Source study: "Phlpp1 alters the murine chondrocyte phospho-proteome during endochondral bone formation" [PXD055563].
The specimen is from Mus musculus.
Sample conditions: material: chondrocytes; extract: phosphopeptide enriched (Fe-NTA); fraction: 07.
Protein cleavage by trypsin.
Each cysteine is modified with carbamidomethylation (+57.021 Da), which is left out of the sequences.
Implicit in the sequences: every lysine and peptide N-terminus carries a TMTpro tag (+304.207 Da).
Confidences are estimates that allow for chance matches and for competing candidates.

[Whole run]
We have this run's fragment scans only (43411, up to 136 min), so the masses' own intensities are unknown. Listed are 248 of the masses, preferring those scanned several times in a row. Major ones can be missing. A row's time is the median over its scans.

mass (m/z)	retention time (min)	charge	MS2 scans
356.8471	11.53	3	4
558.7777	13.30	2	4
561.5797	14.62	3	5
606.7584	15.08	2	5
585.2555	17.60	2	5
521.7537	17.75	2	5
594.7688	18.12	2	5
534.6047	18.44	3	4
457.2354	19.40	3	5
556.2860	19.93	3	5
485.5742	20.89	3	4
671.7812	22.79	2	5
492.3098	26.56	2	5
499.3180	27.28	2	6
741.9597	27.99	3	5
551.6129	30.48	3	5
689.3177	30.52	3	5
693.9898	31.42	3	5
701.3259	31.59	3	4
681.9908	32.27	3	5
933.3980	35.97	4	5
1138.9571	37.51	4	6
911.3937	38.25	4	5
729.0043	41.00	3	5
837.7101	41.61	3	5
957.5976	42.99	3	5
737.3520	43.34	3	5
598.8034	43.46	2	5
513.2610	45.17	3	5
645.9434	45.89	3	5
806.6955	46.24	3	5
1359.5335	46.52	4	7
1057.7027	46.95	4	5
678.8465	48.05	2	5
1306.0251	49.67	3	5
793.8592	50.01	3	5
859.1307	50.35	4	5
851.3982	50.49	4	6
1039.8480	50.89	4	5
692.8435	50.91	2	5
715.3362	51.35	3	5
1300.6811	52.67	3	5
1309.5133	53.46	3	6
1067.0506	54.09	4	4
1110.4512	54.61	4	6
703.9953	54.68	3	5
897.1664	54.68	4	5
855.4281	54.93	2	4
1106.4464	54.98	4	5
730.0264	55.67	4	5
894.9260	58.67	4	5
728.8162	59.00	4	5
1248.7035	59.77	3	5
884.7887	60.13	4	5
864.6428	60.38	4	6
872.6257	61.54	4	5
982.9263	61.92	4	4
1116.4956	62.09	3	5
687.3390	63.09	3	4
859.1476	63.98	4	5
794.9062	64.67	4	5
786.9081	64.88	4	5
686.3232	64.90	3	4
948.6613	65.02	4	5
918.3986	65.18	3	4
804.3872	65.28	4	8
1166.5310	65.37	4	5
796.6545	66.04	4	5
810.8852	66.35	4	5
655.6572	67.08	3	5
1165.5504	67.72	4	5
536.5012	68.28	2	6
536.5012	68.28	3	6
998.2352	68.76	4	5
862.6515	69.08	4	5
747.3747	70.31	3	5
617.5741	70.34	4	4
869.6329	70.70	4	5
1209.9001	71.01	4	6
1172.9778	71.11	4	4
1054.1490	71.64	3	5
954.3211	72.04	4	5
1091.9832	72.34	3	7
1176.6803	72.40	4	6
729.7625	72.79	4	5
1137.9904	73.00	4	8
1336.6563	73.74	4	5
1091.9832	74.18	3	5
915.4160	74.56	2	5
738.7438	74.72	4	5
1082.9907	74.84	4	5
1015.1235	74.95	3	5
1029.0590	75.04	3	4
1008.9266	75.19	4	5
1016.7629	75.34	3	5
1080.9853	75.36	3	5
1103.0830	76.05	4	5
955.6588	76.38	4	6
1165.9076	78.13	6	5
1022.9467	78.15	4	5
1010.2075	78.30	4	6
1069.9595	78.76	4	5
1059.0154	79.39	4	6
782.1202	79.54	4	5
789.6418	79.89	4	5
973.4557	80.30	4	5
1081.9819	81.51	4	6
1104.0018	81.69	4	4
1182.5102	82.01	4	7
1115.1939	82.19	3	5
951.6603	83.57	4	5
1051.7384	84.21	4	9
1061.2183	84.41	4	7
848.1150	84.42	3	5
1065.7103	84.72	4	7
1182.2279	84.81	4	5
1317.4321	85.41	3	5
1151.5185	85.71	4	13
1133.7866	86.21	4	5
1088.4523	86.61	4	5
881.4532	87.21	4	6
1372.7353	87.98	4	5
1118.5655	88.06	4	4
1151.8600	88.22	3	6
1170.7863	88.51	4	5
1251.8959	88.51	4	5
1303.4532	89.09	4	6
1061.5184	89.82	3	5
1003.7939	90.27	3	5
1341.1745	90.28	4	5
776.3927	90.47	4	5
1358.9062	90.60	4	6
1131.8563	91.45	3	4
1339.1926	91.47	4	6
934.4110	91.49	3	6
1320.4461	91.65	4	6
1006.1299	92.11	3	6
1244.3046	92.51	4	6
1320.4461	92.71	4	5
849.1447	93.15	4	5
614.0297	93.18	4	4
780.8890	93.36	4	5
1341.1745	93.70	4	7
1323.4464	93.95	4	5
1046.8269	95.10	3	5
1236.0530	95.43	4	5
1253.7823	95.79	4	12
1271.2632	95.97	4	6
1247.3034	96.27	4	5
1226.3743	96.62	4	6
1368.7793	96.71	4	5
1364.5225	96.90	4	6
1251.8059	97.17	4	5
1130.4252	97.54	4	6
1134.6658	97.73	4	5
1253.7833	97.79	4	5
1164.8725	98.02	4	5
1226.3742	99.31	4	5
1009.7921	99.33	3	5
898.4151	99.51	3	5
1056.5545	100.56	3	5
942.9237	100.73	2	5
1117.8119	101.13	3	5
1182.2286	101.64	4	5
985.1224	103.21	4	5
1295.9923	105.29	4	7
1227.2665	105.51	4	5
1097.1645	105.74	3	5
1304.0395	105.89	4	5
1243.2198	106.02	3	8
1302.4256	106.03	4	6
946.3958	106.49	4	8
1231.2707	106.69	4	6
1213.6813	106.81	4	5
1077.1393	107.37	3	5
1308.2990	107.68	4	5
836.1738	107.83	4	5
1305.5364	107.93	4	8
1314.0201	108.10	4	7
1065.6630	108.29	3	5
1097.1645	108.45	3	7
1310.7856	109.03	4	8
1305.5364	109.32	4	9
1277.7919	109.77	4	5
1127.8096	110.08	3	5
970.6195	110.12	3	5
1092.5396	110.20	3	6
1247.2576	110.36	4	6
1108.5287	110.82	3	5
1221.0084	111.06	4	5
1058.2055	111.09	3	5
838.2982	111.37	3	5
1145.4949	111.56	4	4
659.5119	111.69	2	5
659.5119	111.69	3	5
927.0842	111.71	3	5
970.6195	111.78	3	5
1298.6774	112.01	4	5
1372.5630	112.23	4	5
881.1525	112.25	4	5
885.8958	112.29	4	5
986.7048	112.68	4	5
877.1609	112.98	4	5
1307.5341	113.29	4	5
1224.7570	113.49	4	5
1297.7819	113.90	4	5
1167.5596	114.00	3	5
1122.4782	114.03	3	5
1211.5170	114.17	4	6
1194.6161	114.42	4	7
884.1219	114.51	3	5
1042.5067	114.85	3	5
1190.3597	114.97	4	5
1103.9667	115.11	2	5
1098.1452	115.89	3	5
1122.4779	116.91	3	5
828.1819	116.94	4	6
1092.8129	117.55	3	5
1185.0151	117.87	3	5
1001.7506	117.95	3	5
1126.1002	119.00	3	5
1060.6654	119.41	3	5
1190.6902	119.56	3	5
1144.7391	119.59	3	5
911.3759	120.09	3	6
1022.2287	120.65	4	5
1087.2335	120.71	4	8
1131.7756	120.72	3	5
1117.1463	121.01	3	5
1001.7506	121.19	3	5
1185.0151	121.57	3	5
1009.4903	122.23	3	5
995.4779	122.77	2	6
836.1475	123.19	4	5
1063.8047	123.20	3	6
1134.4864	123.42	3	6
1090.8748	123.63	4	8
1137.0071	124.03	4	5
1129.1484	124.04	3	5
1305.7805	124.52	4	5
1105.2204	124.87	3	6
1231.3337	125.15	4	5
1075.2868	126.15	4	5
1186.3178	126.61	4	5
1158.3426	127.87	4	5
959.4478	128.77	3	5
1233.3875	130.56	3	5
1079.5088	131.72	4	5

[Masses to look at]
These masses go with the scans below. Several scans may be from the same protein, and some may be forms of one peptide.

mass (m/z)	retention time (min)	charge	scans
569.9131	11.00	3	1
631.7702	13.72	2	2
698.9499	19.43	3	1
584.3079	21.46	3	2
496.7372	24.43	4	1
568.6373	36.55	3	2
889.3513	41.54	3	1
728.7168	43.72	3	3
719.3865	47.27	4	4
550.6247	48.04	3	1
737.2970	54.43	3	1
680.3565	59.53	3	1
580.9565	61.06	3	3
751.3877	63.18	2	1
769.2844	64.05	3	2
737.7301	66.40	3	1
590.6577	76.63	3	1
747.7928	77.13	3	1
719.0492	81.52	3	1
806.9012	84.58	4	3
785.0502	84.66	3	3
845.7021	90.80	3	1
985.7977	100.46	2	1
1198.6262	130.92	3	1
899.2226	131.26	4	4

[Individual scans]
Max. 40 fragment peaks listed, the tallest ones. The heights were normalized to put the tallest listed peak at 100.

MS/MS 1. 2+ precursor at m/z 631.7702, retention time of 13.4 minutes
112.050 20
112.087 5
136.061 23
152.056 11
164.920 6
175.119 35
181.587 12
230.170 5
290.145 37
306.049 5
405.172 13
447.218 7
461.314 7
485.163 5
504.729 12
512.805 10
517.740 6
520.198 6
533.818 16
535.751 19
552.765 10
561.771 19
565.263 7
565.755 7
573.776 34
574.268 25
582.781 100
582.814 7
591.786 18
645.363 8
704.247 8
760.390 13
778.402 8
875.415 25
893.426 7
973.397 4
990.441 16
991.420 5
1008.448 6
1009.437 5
Plausible peptides:
  RS[Phospho]DDDDR 99%
Protein: Nuclear cap-binding protein subunit 1 (Ncbp1, Q3UYV9)
Fragment assignments: y1 at 175.119; y2 at 290.145; y3 at 405.172; y4 at 520.198; b1 at 461.314; b5 at 973.397; y6-H3PO4 at 704.247; b3-H3PO4 at 645.363; b4-H3PO4 at 760.390; b5-H3PO4 at 875.415; b6-H3PO4 at 990.441; prec-H3PO4^2 at 582.781; imm R-NH3 at 112.087

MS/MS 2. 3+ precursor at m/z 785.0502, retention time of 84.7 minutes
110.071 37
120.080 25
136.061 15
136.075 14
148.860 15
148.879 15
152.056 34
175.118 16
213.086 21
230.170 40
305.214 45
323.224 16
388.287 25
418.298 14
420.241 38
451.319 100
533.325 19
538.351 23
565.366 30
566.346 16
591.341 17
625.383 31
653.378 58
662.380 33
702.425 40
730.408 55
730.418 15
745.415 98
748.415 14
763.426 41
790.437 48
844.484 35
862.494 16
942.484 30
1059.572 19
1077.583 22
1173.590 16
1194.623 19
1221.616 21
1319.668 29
Plausible peptides:
  DLQS[Phospho]PDFTAGFHSDK 90%
  DLQSPDFT[Phospho]AGFHSDK 5%
The site of the modification is ambiguous.
Protein: Inhibitor of Bruton tyrosine kinase (Ibtk, Q6ZPR6)
Fragment assignments (top candidate): y1 at 451.319; y2 at 566.346; y3 at 653.378; y4 at 790.437; b1 at 420.241; b2 at 533.325; b4-H3PO4 at 730.408; b6-H3PO4 at 942.484; imm H at 110.071; imm F at 120.080; tag ion at 305.214

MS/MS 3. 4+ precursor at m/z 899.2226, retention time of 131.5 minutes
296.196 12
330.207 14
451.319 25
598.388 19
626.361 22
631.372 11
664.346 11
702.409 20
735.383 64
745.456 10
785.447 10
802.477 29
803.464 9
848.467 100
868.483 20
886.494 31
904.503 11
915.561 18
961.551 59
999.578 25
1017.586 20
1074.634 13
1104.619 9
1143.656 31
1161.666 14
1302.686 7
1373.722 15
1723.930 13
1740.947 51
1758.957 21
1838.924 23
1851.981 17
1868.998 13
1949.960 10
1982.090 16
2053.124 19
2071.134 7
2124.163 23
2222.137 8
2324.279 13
Plausible peptides:
  TEEAILISLAALQPGLTQVGS[Phospho]RPAS[Phospho]PLSGPR 45%
  TEEAILISLAALQPGLT[Phospho]QVGSRPAS[Phospho]PLSGPR 25%
  TEEAILIS[Phospho]LAALQPGLTQVGSRPAS[Phospho]PLSGPR 15%
  anything else 15%
The site of the modification is ambiguous.
Protein: 28S rRNA (uridine-N(3))-methyltransferase (Spout1, Q3UHX9)
Fragment assignments (top candidate): y6 at 626.361; b3 at 664.346; b4 at 735.383; b5 at 848.467; b6 at 961.551; b7 at 1074.634; b8 at 1161.666; y18-H3PO4 at 1838.924; y22-H3PO4 at 2222.137; b8-H2O at 1143.656

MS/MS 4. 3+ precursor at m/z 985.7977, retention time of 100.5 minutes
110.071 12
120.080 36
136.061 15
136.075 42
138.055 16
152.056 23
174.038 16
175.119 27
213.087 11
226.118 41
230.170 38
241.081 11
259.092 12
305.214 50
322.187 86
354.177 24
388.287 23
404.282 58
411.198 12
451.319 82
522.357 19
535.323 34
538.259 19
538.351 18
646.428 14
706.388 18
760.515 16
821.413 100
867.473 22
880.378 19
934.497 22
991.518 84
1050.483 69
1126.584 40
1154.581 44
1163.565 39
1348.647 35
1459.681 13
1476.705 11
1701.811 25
Plausible peptides:
  VMGNDLGYPQQGQLGLS[Phospho]SGETDFR via the M+2 peak 55%
  VMGNDLGYPQQGQLGLSS[Phospho]GETDFR via the M+2 peak 40%
The site of the modification is ambiguous.
Protein: Glucocorticoid receptor (Nr3c1, P06537)
Fragment assignments (top candidate): y1 at 175.119; y2 at 322.187; y4 at 538.259; b1 at 404.282; b2 at 535.323; b4 at 706.388; b5 at 821.413; b6 at 934.497; b7 at 991.518; b8 at 1154.581; y8-H3PO4 at 880.378; y10-H3PO4 at 1050.483; y11-H3PO4 at 1163.565; y13-H3PO4 at 1348.647; y14-H3PO4 at 1476.705; y16-H3PO4 at 1701.811; a8 at 1126.584; PQ internal at 226.118; PQQ internal at 354.177; PQQG internal at 411.198; imm F at 120.080; imm Y at 136.075; tag ion at 305.214

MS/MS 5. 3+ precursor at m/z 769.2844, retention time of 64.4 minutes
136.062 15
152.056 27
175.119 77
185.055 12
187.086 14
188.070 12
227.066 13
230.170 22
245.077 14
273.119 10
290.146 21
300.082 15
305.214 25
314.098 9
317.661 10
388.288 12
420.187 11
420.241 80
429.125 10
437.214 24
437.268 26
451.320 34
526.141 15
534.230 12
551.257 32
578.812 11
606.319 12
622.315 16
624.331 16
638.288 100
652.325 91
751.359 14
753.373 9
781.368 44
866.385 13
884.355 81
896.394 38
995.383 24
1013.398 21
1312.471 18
Plausible peptides:
  M[Oxidation]EEEGS[Phospho]EDNGLEEDS[Phospho]R 50%
  M[Oxidation]EEEGS[Phospho]EDNGLEES[Phospho]DR 10%
  anything else 40%
The peaks leave doubt about the order of one residue pair.
Protein: Scaffold attachment factor B2 (Safb2, Q80YR5), if the peptide is right
Fragment assignments (top candidate): y1 at 175.119; b5 at 896.394; y11-H3PO4 at 1312.471; tag ion at 305.214

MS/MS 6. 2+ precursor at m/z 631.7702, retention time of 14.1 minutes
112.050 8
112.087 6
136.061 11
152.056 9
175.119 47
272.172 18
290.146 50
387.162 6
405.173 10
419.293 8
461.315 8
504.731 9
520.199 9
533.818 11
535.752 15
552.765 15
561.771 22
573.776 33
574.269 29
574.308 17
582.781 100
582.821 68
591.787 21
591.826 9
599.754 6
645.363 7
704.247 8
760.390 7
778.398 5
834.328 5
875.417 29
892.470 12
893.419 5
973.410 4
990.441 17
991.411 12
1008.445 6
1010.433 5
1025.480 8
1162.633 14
Same precursor as scan 1. Shared peaks include that scan's b1, y1, y2, y3 and y4.
Plausible peptides:
  RS[Phospho]DDDDR 99%
Protein: Nuclear cap-binding protein subunit 1 (Ncbp1, Q3UYV9)
Fragment assignments: y1 at 175.119; y2 at 290.146; y3 at 405.173; y4 at 520.199; b1 at 461.315; y3-H2O at 387.162; y6-H3PO4 at 704.247; b3-H3PO4 at 645.363; b4-H3PO4 at 760.390; b5-H3PO4 at 875.417; b6-H3PO4 at 990.441; prec-H3PO4^2 at 582.781; imm R-NH3 at 112.087

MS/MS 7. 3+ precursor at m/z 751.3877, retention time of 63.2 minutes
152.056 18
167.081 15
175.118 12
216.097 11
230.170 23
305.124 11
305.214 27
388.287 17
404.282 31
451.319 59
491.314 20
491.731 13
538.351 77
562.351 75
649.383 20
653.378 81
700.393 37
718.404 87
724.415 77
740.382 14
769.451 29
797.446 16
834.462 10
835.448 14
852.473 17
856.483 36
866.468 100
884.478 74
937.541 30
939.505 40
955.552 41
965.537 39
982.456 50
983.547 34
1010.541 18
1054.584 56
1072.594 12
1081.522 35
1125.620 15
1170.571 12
Plausible peptides:
  VSASS[Phospho]PSVAAASQADSK via the M+1 peak 98%
Protein: Glucocorticoid receptor (Nr3c1, P06537)
Fragment assignments: y1 at 451.319; y2 at 538.351; y3 at 653.378; y4 at 724.415; y5 at 852.473; y6 at 939.505; y7 at 1010.541; b1 at 404.282; b2 at 491.314; b3 at 562.351; b4 at 649.383; b9 at 1170.571; y5-H2O at 834.462; y5-NH3 at 835.448; b7-H2O at 982.456; b8-H2O at 1081.522; b9-H3PO4 at 1072.594; SQ internal at 216.097; tag ion at 305.214

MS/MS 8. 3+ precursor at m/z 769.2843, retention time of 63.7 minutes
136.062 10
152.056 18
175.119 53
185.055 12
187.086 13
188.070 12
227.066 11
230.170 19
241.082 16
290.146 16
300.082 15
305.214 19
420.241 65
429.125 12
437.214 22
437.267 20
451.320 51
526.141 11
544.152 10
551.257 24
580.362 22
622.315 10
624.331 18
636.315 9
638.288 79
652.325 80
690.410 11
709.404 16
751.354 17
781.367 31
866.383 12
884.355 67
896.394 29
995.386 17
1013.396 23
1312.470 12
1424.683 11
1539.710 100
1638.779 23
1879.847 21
Plausible peptides:
  M[Oxidation]EEEGS[Phospho]EDNGLEEDS[Phospho]R 55%
  anything else 45%
Protein: Scaffold attachment factor B2 (Safb2, Q80YR5), if the peptide is right
Fragment assignments: y1 at 175.119; b5 at 896.394; y11-H3PO4 at 1312.470; tag ion at 305.214

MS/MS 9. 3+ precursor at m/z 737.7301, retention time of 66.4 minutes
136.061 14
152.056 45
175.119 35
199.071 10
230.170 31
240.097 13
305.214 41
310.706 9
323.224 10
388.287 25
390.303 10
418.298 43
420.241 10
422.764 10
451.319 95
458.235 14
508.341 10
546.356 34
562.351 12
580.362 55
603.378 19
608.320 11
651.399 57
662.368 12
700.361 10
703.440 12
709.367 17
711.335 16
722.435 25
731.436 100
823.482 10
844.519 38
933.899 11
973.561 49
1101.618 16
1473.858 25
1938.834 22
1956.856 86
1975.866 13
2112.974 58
Plausible peptides:
  LQGQLEQGDDTAAEK 99%
Protein: ATP-binding cassette sub-family F member 1 (Abcf1, Q6P542)
Fragment assignments: y1 at 451.319; y2 at 580.362; y3 at 651.399; y4 at 722.435; y5 at 823.482; b1 at 418.298; b2 at 546.356; b3 at 603.378; b4 at 731.436; b5 at 844.519; b6 at 973.561; b7 at 1101.618; y2-H2O at 562.351; a1 at 390.303; a4 at 703.440; tag ion at 305.214

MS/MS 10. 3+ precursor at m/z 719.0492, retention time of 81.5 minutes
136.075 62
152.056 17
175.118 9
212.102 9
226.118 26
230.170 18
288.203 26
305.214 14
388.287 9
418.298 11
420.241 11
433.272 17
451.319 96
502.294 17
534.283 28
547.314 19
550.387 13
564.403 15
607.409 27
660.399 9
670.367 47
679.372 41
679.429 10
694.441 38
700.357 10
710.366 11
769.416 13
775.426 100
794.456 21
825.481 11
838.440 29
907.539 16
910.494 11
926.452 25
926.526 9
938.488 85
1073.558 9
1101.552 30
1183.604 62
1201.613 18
Plausible peptides:
  QNLDYYQTMSGVK 99%
Protein: Prolyl 3-hydroxylase 1 (P3h1, Q3V1T4)
Fragment assignments: y1 at 451.319; y2 at 550.387; y3 at 607.409; y4 at 694.441; y5 at 825.481; y6 at 926.526; b1 at 433.272; b2 at 547.314; b3 at 660.399; b4 at 775.426; b5 at 938.488; b6 at 1101.552; a5 at 910.494; a6 at 1073.558; imm Y at 136.075; tag ion at 305.214

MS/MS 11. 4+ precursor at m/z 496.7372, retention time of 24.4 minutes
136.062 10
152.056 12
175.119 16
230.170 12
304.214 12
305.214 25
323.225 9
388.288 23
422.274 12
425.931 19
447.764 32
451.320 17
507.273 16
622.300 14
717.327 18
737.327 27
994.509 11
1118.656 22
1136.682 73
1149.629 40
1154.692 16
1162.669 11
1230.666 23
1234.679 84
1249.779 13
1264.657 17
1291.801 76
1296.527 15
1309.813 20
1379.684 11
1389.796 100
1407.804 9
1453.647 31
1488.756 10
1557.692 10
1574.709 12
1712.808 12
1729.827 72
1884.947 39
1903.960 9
Plausible peptides:
  SDDDDRS[Phospho]SDRK 55%
  SDDDDRSS[Phospho]DRK 40%
The site of the modification is ambiguous.
Protein: Nuclear cap-binding protein subunit 1 (Ncbp1, Q3UYV9)
Fragment assignments (top candidate): y1 at 451.320; y2^2 at 304.214; b2 at 507.273; b3 at 622.300; b4 at 737.327; y7-H3PO4 at 1149.629; y8-H3PO4 at 1264.657; y9-H3PO4 at 1379.684; tag ion at 305.214

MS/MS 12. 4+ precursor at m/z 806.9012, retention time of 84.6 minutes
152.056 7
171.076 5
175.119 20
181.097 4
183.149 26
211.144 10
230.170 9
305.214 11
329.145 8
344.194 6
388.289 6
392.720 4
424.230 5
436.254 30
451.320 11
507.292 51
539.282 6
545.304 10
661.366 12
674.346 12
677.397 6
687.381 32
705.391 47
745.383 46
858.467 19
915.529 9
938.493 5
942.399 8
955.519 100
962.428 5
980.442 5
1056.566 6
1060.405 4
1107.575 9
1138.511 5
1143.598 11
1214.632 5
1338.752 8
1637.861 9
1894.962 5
Plausible peptides:
  MAPTPIPTRS[Phospho]PSDSSTASTPIAEQIER 70%
  MAPTPIPT[Phospho]RSPSDSSTASTPIAEQIER 10%
  MAPTPIPTRSPS[Phospho]DSSTASTPIAEQIER 5%
  anything else 15%
The site of the modification is ambiguous.
Protein: Drebrin (Dbn1, Q9QXS6)
Fragment assignments (top candidate): y1 at 175.119; y4 at 545.304; y5 at 674.346; y6 at 745.383; y7 at 858.467; y8 at 955.519; y9 at 1056.566; y10 at 1143.598; y11 at 1214.632; b1 at 436.254; b2 at 507.292; b4 at 705.391; b6 at 915.529; y8-NH3 at 938.493; b4-H2O at 687.381; b10-H3PO4 at 1338.752; b13-H3PO4 at 1637.861; a4 at 677.397; PI-CO internal at 183.149; PI internal at 211.144; AEQ internal at 329.145; PIAEQ internal at 539.282; tag ion at 305.214

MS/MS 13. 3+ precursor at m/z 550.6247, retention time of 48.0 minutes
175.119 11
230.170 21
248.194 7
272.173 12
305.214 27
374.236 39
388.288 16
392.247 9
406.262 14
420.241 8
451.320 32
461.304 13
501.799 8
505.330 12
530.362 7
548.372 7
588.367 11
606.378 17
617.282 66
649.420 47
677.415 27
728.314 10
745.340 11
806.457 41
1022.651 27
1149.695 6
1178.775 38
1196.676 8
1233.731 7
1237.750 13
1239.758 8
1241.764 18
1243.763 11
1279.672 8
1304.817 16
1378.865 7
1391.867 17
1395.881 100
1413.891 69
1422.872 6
Plausible peptides:
  TVTAEVQPQCGR 99%
Protein: Prolyl 3-hydroxylase 1 (P3h1, Q3V1T4)
Fragment assignments: y1 at 175.119; y5 at 617.282; y6 at 745.340; b1 at 406.262; b2 at 505.330; b3 at 606.378; b4 at 677.415; b5 at 806.457; y6-NH3 at 728.314; b3-H2O at 588.367; a4 at 649.420; tag ion at 305.214

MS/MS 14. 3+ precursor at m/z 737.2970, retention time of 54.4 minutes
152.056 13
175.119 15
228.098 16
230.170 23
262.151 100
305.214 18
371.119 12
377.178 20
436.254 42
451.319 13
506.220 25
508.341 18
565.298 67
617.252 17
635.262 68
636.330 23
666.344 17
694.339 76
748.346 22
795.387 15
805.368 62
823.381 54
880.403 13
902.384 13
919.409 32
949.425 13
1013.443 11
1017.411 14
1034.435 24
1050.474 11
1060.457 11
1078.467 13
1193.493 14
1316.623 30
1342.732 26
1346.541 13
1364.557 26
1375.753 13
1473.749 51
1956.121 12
Plausible peptides:
  MEEEGS[Phospho]EDNGLEEDSR 99%
Protein: Scaffold attachment factor B2 (Safb2, Q80YR5)
Fragment assignments: y1 at 175.119; y2 at 262.151; y3 at 377.178; y4 at 506.220; y5 at 635.262; y6 at 748.346; y7 at 805.368; y8 at 919.409; y9 at 1034.435; b1 at 436.254; b2 at 565.298; b3 at 694.339; b4 at 823.381; b5 at 880.403; y5-H2O at 617.252; y8-NH3 at 902.384; y9-NH3 at 1017.411; b6-H3PO4 at 949.425; b7-H3PO4 at 1078.467; b8-H3PO4 at 1193.493; b10-H3PO4 at 1364.557; a3 at 666.344; a4 at 795.387; tag ion at 305.214

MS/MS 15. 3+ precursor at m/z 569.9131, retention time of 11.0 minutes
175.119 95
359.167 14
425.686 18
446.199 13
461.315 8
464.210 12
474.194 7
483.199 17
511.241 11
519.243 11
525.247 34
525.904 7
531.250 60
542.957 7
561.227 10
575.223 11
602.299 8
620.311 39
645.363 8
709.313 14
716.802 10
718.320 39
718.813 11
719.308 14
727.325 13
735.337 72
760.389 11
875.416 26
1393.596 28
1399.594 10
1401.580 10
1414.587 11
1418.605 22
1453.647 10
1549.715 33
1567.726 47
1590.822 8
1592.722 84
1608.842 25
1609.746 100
Against scan 1, this peptide measures about 445.19 Da heavier. Recurring here: scan 1's b1 and y1. Shifted by that mass: scan 1's y2 to 735.337 (y6 here).
Plausible peptides:
  RS[Phospho]DDDDRSSDR 99%
Protein: Nuclear cap-binding protein subunit 1 (Ncbp1, Q3UYV9)
Fragment assignments: y1 at 175.119; y4 at 464.210; y5 at 620.311; y6 at 735.337; y7^2 at 425.686; y8^2 at 483.199; b1 at 461.315; y3-H2O at 359.167; y4-H2O at 446.199; y5-H2O at 602.299; y8-H2O^2 at 474.194; y10-H3PO4^2 at 575.223; b3-H3PO4 at 645.363; b4-H3PO4 at 760.389; b5-H3PO4 at 875.416

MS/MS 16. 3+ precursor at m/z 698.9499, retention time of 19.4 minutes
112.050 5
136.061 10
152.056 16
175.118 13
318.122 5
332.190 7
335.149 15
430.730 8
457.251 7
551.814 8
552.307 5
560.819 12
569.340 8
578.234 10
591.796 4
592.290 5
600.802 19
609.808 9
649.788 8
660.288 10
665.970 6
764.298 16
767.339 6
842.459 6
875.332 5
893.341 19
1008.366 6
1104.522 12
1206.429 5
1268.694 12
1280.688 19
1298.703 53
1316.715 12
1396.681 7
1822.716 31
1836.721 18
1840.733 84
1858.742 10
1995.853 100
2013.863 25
Plausible peptides:
  SRDQS[Phospho]EDEGEGGECR 99%
Protein: DENN domain-containing protein 2C (Dennd2c, Q6P9P8)
Fragment assignments: y1 at 175.118; y2 at 335.149; y5 at 578.234; y7 at 764.298; y8 at 893.341; y9 at 1008.366; b3^2 at 332.190; y2-NH3 at 318.122; y8-H2O at 875.332; y11-H3PO4 at 1206.429; b5-H3PO4^2 at 430.730; b7-H3PO4 at 1104.522; b12-H3PO4^2 at 767.339

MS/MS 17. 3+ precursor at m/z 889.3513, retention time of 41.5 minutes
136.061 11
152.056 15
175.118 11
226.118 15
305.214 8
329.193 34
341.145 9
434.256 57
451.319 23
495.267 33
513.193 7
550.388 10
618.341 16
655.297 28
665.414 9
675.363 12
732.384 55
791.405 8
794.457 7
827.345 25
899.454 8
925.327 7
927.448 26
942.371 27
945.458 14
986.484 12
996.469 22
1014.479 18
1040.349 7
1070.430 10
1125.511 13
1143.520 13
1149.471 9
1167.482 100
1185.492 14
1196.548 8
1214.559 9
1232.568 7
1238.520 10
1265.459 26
Plausible peptides:
  EPSGGS[Phospho]SGSEAAPQDGDCPS[Phospho]PGR 50%
  EPSGGSS[Phospho]GSEAAPQDGDCPS[Phospho]PGR 35%
  EPSGGSSGS[Phospho]EAAPQDGDCPS[Phospho]PGR 15%
The site of the modification is ambiguous.
Protein: Paired related homeobox 2 (Prrx2, A2APZ7)
Fragment assignments (top candidate): y1 at 175.118; y3 at 329.193; y8 at 925.327; y9 at 1040.349; y11 at 1265.459; b1 at 434.256; b3 at 618.341; b4 at 675.363; b5 at 732.384; y5-H3PO4 at 495.267; y6-H3PO4 at 655.297; y8-H3PO4 at 827.345; y9-H3PO4 at 942.371; y10-H3PO4 at 1070.430; y11-H3PO4 at 1167.482; y12-H3PO4 at 1238.520; b8-H3PO4 at 945.458; b11-H3PO4 at 1232.568; PQ internal at 226.118; PQD internal at 341.145; PQDGD internal at 513.193; tag ion at 305.214

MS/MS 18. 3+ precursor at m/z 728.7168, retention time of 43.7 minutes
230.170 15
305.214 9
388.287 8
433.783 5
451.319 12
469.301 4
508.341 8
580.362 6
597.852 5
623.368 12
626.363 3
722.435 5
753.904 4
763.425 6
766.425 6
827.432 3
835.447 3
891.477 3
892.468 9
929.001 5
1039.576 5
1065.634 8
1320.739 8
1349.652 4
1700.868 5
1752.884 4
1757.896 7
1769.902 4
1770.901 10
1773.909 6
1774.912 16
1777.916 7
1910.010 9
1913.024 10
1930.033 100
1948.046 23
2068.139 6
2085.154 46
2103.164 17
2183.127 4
Plausible peptides:
  KEAEQGS[Phospho]GEEK 99%
Protein: ATP-binding cassette sub-family F member 1 (Abcf1, Q6P542)
Fragment assignments: y1 at 451.319; y2 at 580.362; y4 at 766.425; b2^2 at 433.783; b3^2 at 469.301; b5^2 at 597.852; b6^2 at 626.363; y5-H3PO4 at 835.447; y6-H3PO4 at 892.468; y10-H3PO4 at 1349.652; b7-H3PO4 at 1320.739; b9-H3PO4^2 at 753.904; tag ion at 305.214

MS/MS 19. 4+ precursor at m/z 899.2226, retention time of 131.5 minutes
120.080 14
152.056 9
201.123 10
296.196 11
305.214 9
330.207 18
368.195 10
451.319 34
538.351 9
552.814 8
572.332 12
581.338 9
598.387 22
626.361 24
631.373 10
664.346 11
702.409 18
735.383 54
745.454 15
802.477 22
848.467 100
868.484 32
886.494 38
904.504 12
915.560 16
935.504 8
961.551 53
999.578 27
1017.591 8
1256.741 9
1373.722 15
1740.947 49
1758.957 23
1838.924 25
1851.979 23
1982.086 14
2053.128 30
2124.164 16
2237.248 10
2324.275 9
Plausible peptides:
  TEEAILIS[Phospho]LAALQPGLTQVGSRPAS[Phospho]PLSGPR 35%
  TEEAILISLAALQPGLTQVGS[Phospho]RPAS[Phospho]PLSGPR 10%
  TEEAILIS[Phospho]LAALQPGLTQVGS[Phospho]RPASPLSGPR 5%
  anything else 50%
The site of the modification is ambiguous.
Protein: 28S rRNA (uridine-N(3))-methyltransferase (Spout1, Q3UHX9), if the peptide is right
Fragment assignments (top candidate): y6 at 626.361; b3 at 664.346; b4 at 735.383; b5 at 848.467; b6 at 961.551; y18-H3PO4 at 1758.957; y18-H2O at 1838.924; b9-H3PO4 at 1256.741; tag ion at 305.214

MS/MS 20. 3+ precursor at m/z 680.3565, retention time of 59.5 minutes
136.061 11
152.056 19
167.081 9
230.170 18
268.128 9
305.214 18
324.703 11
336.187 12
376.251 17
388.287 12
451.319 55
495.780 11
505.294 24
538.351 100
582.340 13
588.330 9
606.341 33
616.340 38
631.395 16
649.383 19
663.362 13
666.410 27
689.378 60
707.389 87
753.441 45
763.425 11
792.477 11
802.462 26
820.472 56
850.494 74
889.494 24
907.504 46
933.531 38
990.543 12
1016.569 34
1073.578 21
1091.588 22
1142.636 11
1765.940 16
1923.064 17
Plausible peptides:
  AETTLSTT[Phospho]PSQSK 85%
  AETTLST[Phospho]TPSQSK 5%
The site of the modification is ambiguous.
Protein: CXADR-like membrane protein (Clmp, Q8R373)
Fragment assignments (top candidate): y1 at 451.319; y2 at 538.351; y3 at 666.410; y4 at 753.441; y5 at 850.494; b1 at 376.251; b2 at 505.294; b3 at 606.341; b4 at 707.389; b5 at 820.472; b6 at 907.504; y3-NH3 at 649.383; y3-H2O^2 at 324.703; y6-H3PO4 at 933.531; b3-H2O at 588.330; b4-H2O at 689.378; b5-H2O at 802.462; b6-H2O at 889.494; b7-H2O at 990.543; b8-H3PO4 at 1091.588; a5 at 792.477; tag ion at 305.214

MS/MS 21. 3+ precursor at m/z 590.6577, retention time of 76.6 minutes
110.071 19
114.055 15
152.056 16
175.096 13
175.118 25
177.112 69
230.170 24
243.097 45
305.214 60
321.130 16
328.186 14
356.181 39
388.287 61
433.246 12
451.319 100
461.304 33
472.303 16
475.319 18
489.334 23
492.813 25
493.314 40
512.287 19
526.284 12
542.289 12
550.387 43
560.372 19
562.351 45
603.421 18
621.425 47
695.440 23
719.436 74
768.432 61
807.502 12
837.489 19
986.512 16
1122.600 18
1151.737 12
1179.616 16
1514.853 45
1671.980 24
Plausible peptides:
  GLSHS[Phospho]PWAVK 99%
Protein: Lymphokine-activated killer T-cell-originated protein kinase (Pbk, Q9JJ78)
Fragment assignments: y1 at 451.319; y2 at 550.387; y3 at 621.425; y4 at 807.502; b2 at 475.319; b3 at 562.351; b5-H3PO4 at 768.432; b6-H3PO4^2 at 433.246; b7-H3PO4^2 at 526.284; b8-H3PO4 at 1122.600; imm H at 110.071; tag ion at 305.214

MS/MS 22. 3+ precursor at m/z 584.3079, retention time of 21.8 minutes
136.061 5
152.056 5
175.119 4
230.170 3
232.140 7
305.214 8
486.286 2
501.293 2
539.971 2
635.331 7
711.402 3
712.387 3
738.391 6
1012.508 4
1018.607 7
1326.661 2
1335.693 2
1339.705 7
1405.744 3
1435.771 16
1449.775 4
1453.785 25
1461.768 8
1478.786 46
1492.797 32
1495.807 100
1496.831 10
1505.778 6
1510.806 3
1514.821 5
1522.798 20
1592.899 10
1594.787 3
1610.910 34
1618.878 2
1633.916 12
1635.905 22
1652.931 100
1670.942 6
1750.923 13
Plausible peptides:
  SQDRKS[Phospho]EGR 90%
Protein: Scaffold attachment factor B2 (Safb2, Q80YR5)
Fragment assignments: y1 at 175.119; y2 at 232.140; b3 at 635.331; y6-H3PO4 at 1018.607; b7-H3PO4^2 at 711.402; tag ion at 305.214

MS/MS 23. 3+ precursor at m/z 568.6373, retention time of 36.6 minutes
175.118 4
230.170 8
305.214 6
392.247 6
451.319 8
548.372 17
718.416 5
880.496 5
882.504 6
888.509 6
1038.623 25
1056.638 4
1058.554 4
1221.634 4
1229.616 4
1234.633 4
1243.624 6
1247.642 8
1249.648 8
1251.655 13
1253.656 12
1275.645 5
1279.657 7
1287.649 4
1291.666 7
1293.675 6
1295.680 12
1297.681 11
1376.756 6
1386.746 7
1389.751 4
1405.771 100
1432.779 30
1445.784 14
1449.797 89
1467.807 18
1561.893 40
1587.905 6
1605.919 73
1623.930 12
Plausible peptides:
  STS[Phospho]RPENPK 45%
  ST[Phospho]SRPENPK 40%
  anything else 15%
The site of the modification is ambiguous.
Protein: Glucocorticoid receptor (Nr3c1, P06537)
Fragment assignments (top candidate): y1 at 451.319; y2 at 548.372; y5 at 888.509; b1 at 392.247; b4-H3PO4 at 718.416; b7-H3PO4 at 1058.554; tag ion at 305.214

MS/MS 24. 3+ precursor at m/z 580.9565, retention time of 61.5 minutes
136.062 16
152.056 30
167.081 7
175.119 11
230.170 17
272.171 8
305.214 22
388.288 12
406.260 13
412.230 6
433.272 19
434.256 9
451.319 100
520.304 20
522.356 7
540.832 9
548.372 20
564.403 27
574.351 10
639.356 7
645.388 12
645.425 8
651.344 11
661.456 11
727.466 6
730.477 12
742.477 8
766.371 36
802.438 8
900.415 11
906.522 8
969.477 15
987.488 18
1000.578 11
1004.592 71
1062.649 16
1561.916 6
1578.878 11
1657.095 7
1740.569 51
Plausible peptides:
  QSMDM[Oxidation]S[Phospho]PIK 99%
Protein: ATP-dependent RNA helicase DHX8 (Dhx8, A2A4P0)
Fragment assignments: y1 at 451.319; y2 at 564.403; y3 at 661.456; b1 at 433.272; b2 at 520.304; b3 at 651.344; b4 at 766.371; y4-H3PO4 at 730.477; tag ion at 305.214

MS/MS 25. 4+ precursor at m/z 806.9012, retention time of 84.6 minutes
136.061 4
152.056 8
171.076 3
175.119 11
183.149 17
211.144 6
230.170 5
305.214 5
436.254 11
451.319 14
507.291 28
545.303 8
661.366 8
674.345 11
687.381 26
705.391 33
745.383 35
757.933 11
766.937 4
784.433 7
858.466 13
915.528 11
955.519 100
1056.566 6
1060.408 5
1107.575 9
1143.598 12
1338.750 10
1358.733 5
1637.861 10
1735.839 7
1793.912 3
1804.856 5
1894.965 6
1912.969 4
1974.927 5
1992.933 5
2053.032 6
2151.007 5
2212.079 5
Plausible peptides:
  MAPTPIPTRS[Phospho]PSDSSTASTPIAEQIER 80%
  MAPTPIPT[Phospho]RSPSDSSTASTPIAEQIER 10%
  MAPTPIPTRSPS[Phospho]DSSTASTPIAEQIER 5%
The site of the modification is ambiguous.
Protein: Drebrin (Dbn1, Q9QXS6)
Fragment assignments (top candidate): y1 at 175.119; y4 at 545.303; y5 at 674.345; y6 at 745.383; y7 at 858.466; y8 at 955.519; y9 at 1056.566; y10 at 1143.598; b1 at 436.254; b2 at 507.291; b4 at 705.391; b6 at 915.528; b13 at 1735.839; y21-H3PO4 at 2212.079; b4-H2O at 687.381; b5-H2O at 784.433; b10-H3PO4 at 1338.750; b13-H3PO4 at 1637.861; b14-H2O at 1804.856; b16-H3PO4 at 1912.969; b16-H2O at 1992.933; b18-H2O at 2151.007; PI-CO internal at 183.149; PI internal at 211.144; tag ion at 305.214

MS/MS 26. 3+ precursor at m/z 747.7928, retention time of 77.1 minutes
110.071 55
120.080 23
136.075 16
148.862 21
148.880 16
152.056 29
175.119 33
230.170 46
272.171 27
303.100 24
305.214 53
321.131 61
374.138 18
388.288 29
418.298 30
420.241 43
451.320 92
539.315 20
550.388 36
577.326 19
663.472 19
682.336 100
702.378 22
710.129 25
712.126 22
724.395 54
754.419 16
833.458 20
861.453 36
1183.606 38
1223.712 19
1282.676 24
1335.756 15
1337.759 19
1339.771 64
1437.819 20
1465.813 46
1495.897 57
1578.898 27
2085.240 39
Plausible peptides:
  IKEEDNQLIVK 99%
Protein: CD82 antigen (Cd82, P40237)
Fragment assignments: y1 at 451.320; y2 at 550.388; y3 at 663.472; b1 at 418.298; b5 at 1223.712; b6 at 1337.759; b7 at 1465.813; b8 at 1578.898; a7 at 1437.819; tag ion at 305.214

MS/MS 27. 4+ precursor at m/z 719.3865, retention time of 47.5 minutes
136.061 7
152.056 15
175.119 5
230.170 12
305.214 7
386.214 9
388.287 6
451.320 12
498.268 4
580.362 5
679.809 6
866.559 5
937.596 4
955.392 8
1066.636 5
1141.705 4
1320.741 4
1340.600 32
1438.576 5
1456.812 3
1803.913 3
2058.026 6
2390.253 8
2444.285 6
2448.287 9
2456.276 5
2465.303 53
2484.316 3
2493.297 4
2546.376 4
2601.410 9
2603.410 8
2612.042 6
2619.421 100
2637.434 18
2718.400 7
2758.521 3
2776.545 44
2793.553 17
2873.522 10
Against scan 18, this peptide measures about 690.39 Da heavier. The peaks in common include that scan's y1 and y2. Moved by the same mass: scan 18's y4 to 1456.812 (y7 here).
Plausible peptides:
  KEAEQGS[Phospho]GEEKEEK 90%
Protein: ATP-binding cassette sub-family F member 1 (Abcf1, Q6P542)
Fragment assignments: y1 at 451.320; y2 at 580.362; y4 at 1141.705; y7 at 1456.812; b2 at 866.559; b3 at 937.596; b4 at 1066.636; b7-H3PO4 at 1320.741; tag ion at 305.214

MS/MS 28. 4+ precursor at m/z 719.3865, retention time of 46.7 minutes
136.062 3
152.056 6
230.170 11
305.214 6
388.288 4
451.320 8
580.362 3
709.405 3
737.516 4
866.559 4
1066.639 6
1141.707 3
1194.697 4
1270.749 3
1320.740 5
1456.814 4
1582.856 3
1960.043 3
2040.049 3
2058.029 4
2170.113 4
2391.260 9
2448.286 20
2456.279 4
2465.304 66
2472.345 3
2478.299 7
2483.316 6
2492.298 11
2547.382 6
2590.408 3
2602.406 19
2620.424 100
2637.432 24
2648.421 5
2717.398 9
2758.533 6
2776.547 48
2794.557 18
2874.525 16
The same precursor as scan 27. Recurring here: that scan's b2, b4, y1, y2, y4 and y7.
Plausible peptides:
  KEAEQGS[Phospho]GEEKEEK 90%
Protein: ATP-binding cassette sub-family F member 1 (Abcf1, Q6P542)
Fragment assignments: y1 at 451.320; y2 at 580.362; y3 at 709.405; y4 at 1141.707; y5 at 1270.749; y7 at 1456.814; b1 at 737.516; b2 at 866.559; b4 at 1066.639; b5 at 1194.697; y9-H3PO4 at 1582.856; y13-H3PO4 at 2040.049; b7-H3PO4 at 1320.740; prec at 2874.525; tag ion at 305.214

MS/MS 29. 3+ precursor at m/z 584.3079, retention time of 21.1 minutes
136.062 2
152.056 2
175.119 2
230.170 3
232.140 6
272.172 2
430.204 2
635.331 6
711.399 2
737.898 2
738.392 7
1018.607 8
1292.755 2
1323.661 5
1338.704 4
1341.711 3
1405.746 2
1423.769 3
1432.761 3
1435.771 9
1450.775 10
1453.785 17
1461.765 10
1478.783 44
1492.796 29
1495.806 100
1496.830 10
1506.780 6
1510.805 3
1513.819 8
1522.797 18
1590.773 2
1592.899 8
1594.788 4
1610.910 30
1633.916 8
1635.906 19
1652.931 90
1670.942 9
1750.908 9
The same precursor as scan 22. Shared peaks include scan 22's b3, y1 and y2.
Plausible peptides:
  SQDRKS[Phospho]EGR 90%
Protein: Scaffold attachment factor B2 (Safb2, Q80YR5)
Fragment assignments: y1 at 175.119; y2 at 232.140; b3 at 635.331; y4-H3PO4 at 430.204; y6-H3PO4 at 1018.607; b6-H3PO4 at 1292.755; b7-H3PO4^2 at 711.399; prec at 1750.908

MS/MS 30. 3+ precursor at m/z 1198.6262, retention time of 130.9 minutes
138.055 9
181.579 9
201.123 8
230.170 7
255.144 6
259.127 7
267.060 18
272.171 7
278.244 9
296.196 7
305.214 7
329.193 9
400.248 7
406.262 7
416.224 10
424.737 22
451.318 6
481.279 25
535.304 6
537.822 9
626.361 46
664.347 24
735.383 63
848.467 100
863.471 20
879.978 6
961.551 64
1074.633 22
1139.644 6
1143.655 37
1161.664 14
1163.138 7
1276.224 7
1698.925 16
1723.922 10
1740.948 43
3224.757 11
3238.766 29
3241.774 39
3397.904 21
Plausible peptides:
  TEEAILISLAALQPGLTQVGS[Phospho]RPAS[Phospho]PLSGPR 50%
  TEEAILISLAALQPGLT[Phospho]QVGSRPAS[Phospho]PLSGPR 25%
  TEEAILIS[Phospho]LAALQPGLTQVGSRPAS[Phospho]PLSGPR 10%
The site of the modification is ambiguous.
Protein: 28S rRNA (uridine-N(3))-methyltransferase (Spout1, Q3UHX9)
Fragment assignments (top candidate): y2 at 272.171; y3 at 329.193; y4 at 416.224; y6 at 626.361; b1 at 406.262; b2 at 535.304; b3 at 664.347; b4 at 735.383; b5 at 848.467; b6 at 961.551; b7 at 1074.633; b8 at 1161.664; y2-NH3 at 255.144; y9-H3PO4 at 863.471; b8-H2O at 1143.655; IS internal at 201.123; tag ion at 305.214

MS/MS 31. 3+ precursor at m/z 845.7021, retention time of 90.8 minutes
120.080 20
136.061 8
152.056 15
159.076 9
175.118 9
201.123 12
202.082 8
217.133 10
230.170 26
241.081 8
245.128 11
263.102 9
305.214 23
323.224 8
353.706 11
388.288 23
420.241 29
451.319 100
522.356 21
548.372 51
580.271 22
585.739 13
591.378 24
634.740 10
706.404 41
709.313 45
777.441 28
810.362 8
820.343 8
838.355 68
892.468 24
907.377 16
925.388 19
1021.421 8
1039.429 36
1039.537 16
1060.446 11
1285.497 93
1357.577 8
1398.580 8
Plausible peptides:
  DCEESNMDIFDADS[Phospho]AK 99%
Protein: Nuclear factor of activated T-cells 5 (Nfat5, Q9WV30)
Fragment assignments: y1 at 451.319; y2 at 522.356; b1 at 420.241; b2 at 580.271; b3 at 709.313; b4 at 838.355; b5 at 925.388; b6 at 1039.429; b8 at 1285.497; b9 at 1398.580; y3-H3PO4 at 591.378; y4-H3PO4 at 706.404; y4-H3PO4^2 at 353.706; y5-H3PO4 at 777.441; y6-H3PO4 at 892.468; y7-H3PO4 at 1039.537; b4-H2O at 820.343; b5-H2O at 907.377; b6-H2O at 1021.421; a4 at 810.362; SN internal at 202.082; FD internal at 263.102; imm F at 120.080; tag ion at 305.214

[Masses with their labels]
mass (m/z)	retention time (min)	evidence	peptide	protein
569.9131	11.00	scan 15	RS[Phospho]DDDDRSSDR	Ncbp1
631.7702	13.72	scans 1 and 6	RS[Phospho]DDDDR	Ncbp1
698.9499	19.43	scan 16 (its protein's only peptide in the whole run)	SRDQS[Phospho]EDEGEGGECR	Dennd2c (rests on one peptide)
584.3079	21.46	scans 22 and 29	SQDRKS[Phospho]EGR	Safb2
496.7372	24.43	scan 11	SDDDDRS[Phospho]SDRK (site uncertain)	Ncbp1
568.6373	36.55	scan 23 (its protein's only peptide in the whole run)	STS[Phospho]RPENPK (site uncertain)	Nr3c1 (rests on one peptide)
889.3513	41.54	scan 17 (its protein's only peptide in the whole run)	EPSGGS[Phospho]SGSEAAPQDGDCPS[Phospho]PGR (site uncertain)	Prrx2 (rests on one peptide)
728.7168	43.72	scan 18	KEAEQGS[Phospho]GEEK	Abcf1
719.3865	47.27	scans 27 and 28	KEAEQGS[Phospho]GEEKEEK	Abcf1
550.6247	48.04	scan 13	TVTAEVQPQCGR	P3h1
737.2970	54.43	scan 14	MEEEGS[Phospho]EDNGLEEDSR	Safb2
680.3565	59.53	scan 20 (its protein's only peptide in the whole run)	AETTLSTT[Phospho]PSQSK (site uncertain)	Clmp (rests on one peptide)
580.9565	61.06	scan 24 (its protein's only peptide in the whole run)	QSMDM[Oxidation]S[Phospho]PIK	Dhx8 (rests on one peptide)
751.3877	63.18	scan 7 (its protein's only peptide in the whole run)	VSASS[Phospho]PSVAAASQADSK via the M+1 peak	Nr3c1 (rests on one peptide)
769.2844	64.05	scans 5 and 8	M[Oxidation]EEEGS[Phospho]EDNGLEEDS[Phospho]R (uncertain)	Safb2, if the peptide is right
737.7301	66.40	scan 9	LQGQLEQGDDTAAEK	Abcf1
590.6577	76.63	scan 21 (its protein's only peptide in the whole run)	GLSHS[Phospho]PWAVK	Pbk (rests on one peptide)
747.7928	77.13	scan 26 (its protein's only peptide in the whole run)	IKEEDNQLIVK	Cd82 (rests on one peptide)
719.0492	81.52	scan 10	QNLDYYQTMSGVK	P3h1
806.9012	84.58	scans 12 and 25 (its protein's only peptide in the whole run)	MAPTPIPTRS[Phospho]PSDSSTASTPIAEQIER (site uncertain)	Dbn1 (rests on one peptide)
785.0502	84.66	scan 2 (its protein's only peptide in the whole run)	DLQS[Phospho]PDFTAGFHSDK (site uncertain)	Ibtk (rests on one peptide)
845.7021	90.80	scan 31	DCEESNMDIFDADS[Phospho]AK	Nfat5
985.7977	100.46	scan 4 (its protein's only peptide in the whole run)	VMGNDLGYPQQGQLGLS[Phospho]SGETDFR via the M+2 peak (site uncertain)	Nr3c1 (rests on one peptide)
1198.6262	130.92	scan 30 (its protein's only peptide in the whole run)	TEEAILISLAALQPGLTQVGS[Phospho]RPAS[Phospho]PLSGPR (site uncertain)	Spout1 (rests on one peptide)
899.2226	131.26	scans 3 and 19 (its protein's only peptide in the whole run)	TEEAILISLAALQPGLTQVGS[Phospho]RPAS[Phospho]PLSGPR (site uncertain)	Spout1 (rests on one peptide)

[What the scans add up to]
- Scans 1, 6, 11 and 15: 3 peptides of Nuclear cap-binding protein subunit 1 (Ncbp1, Q3UYV9). These scans cover residues 673-684 of its 790 residues.
- Scans 4, 7 and 23: 3 peptides of Glucocorticoid receptor (Nr3c1, P06537). These scans cover residues 42-58, 115-138 and 150-158 of its 792 residues.
- Scans 9, 18, 27 and 28: 3 peptides of ATP-binding cassette sub-family F member 1 (Abcf1, Q6P542). These scans cover residues 219-232 and 389-403 of its 837 residues.
- Scans 10 and 13: 2 peptides of Prolyl 3-hydroxylase 1 (P3h1, Q3V1T4). These scans cover residues 184-196 and 639-650 of its 739 residues.
- Scans 14, 22 and 29: 2 peptides of Scaffold attachment factor B2 (Safb2, Q80YR5). These scans cover residues 90-105 and 640-648 of its 991 residues. Scans 5 and 8 may belong here too.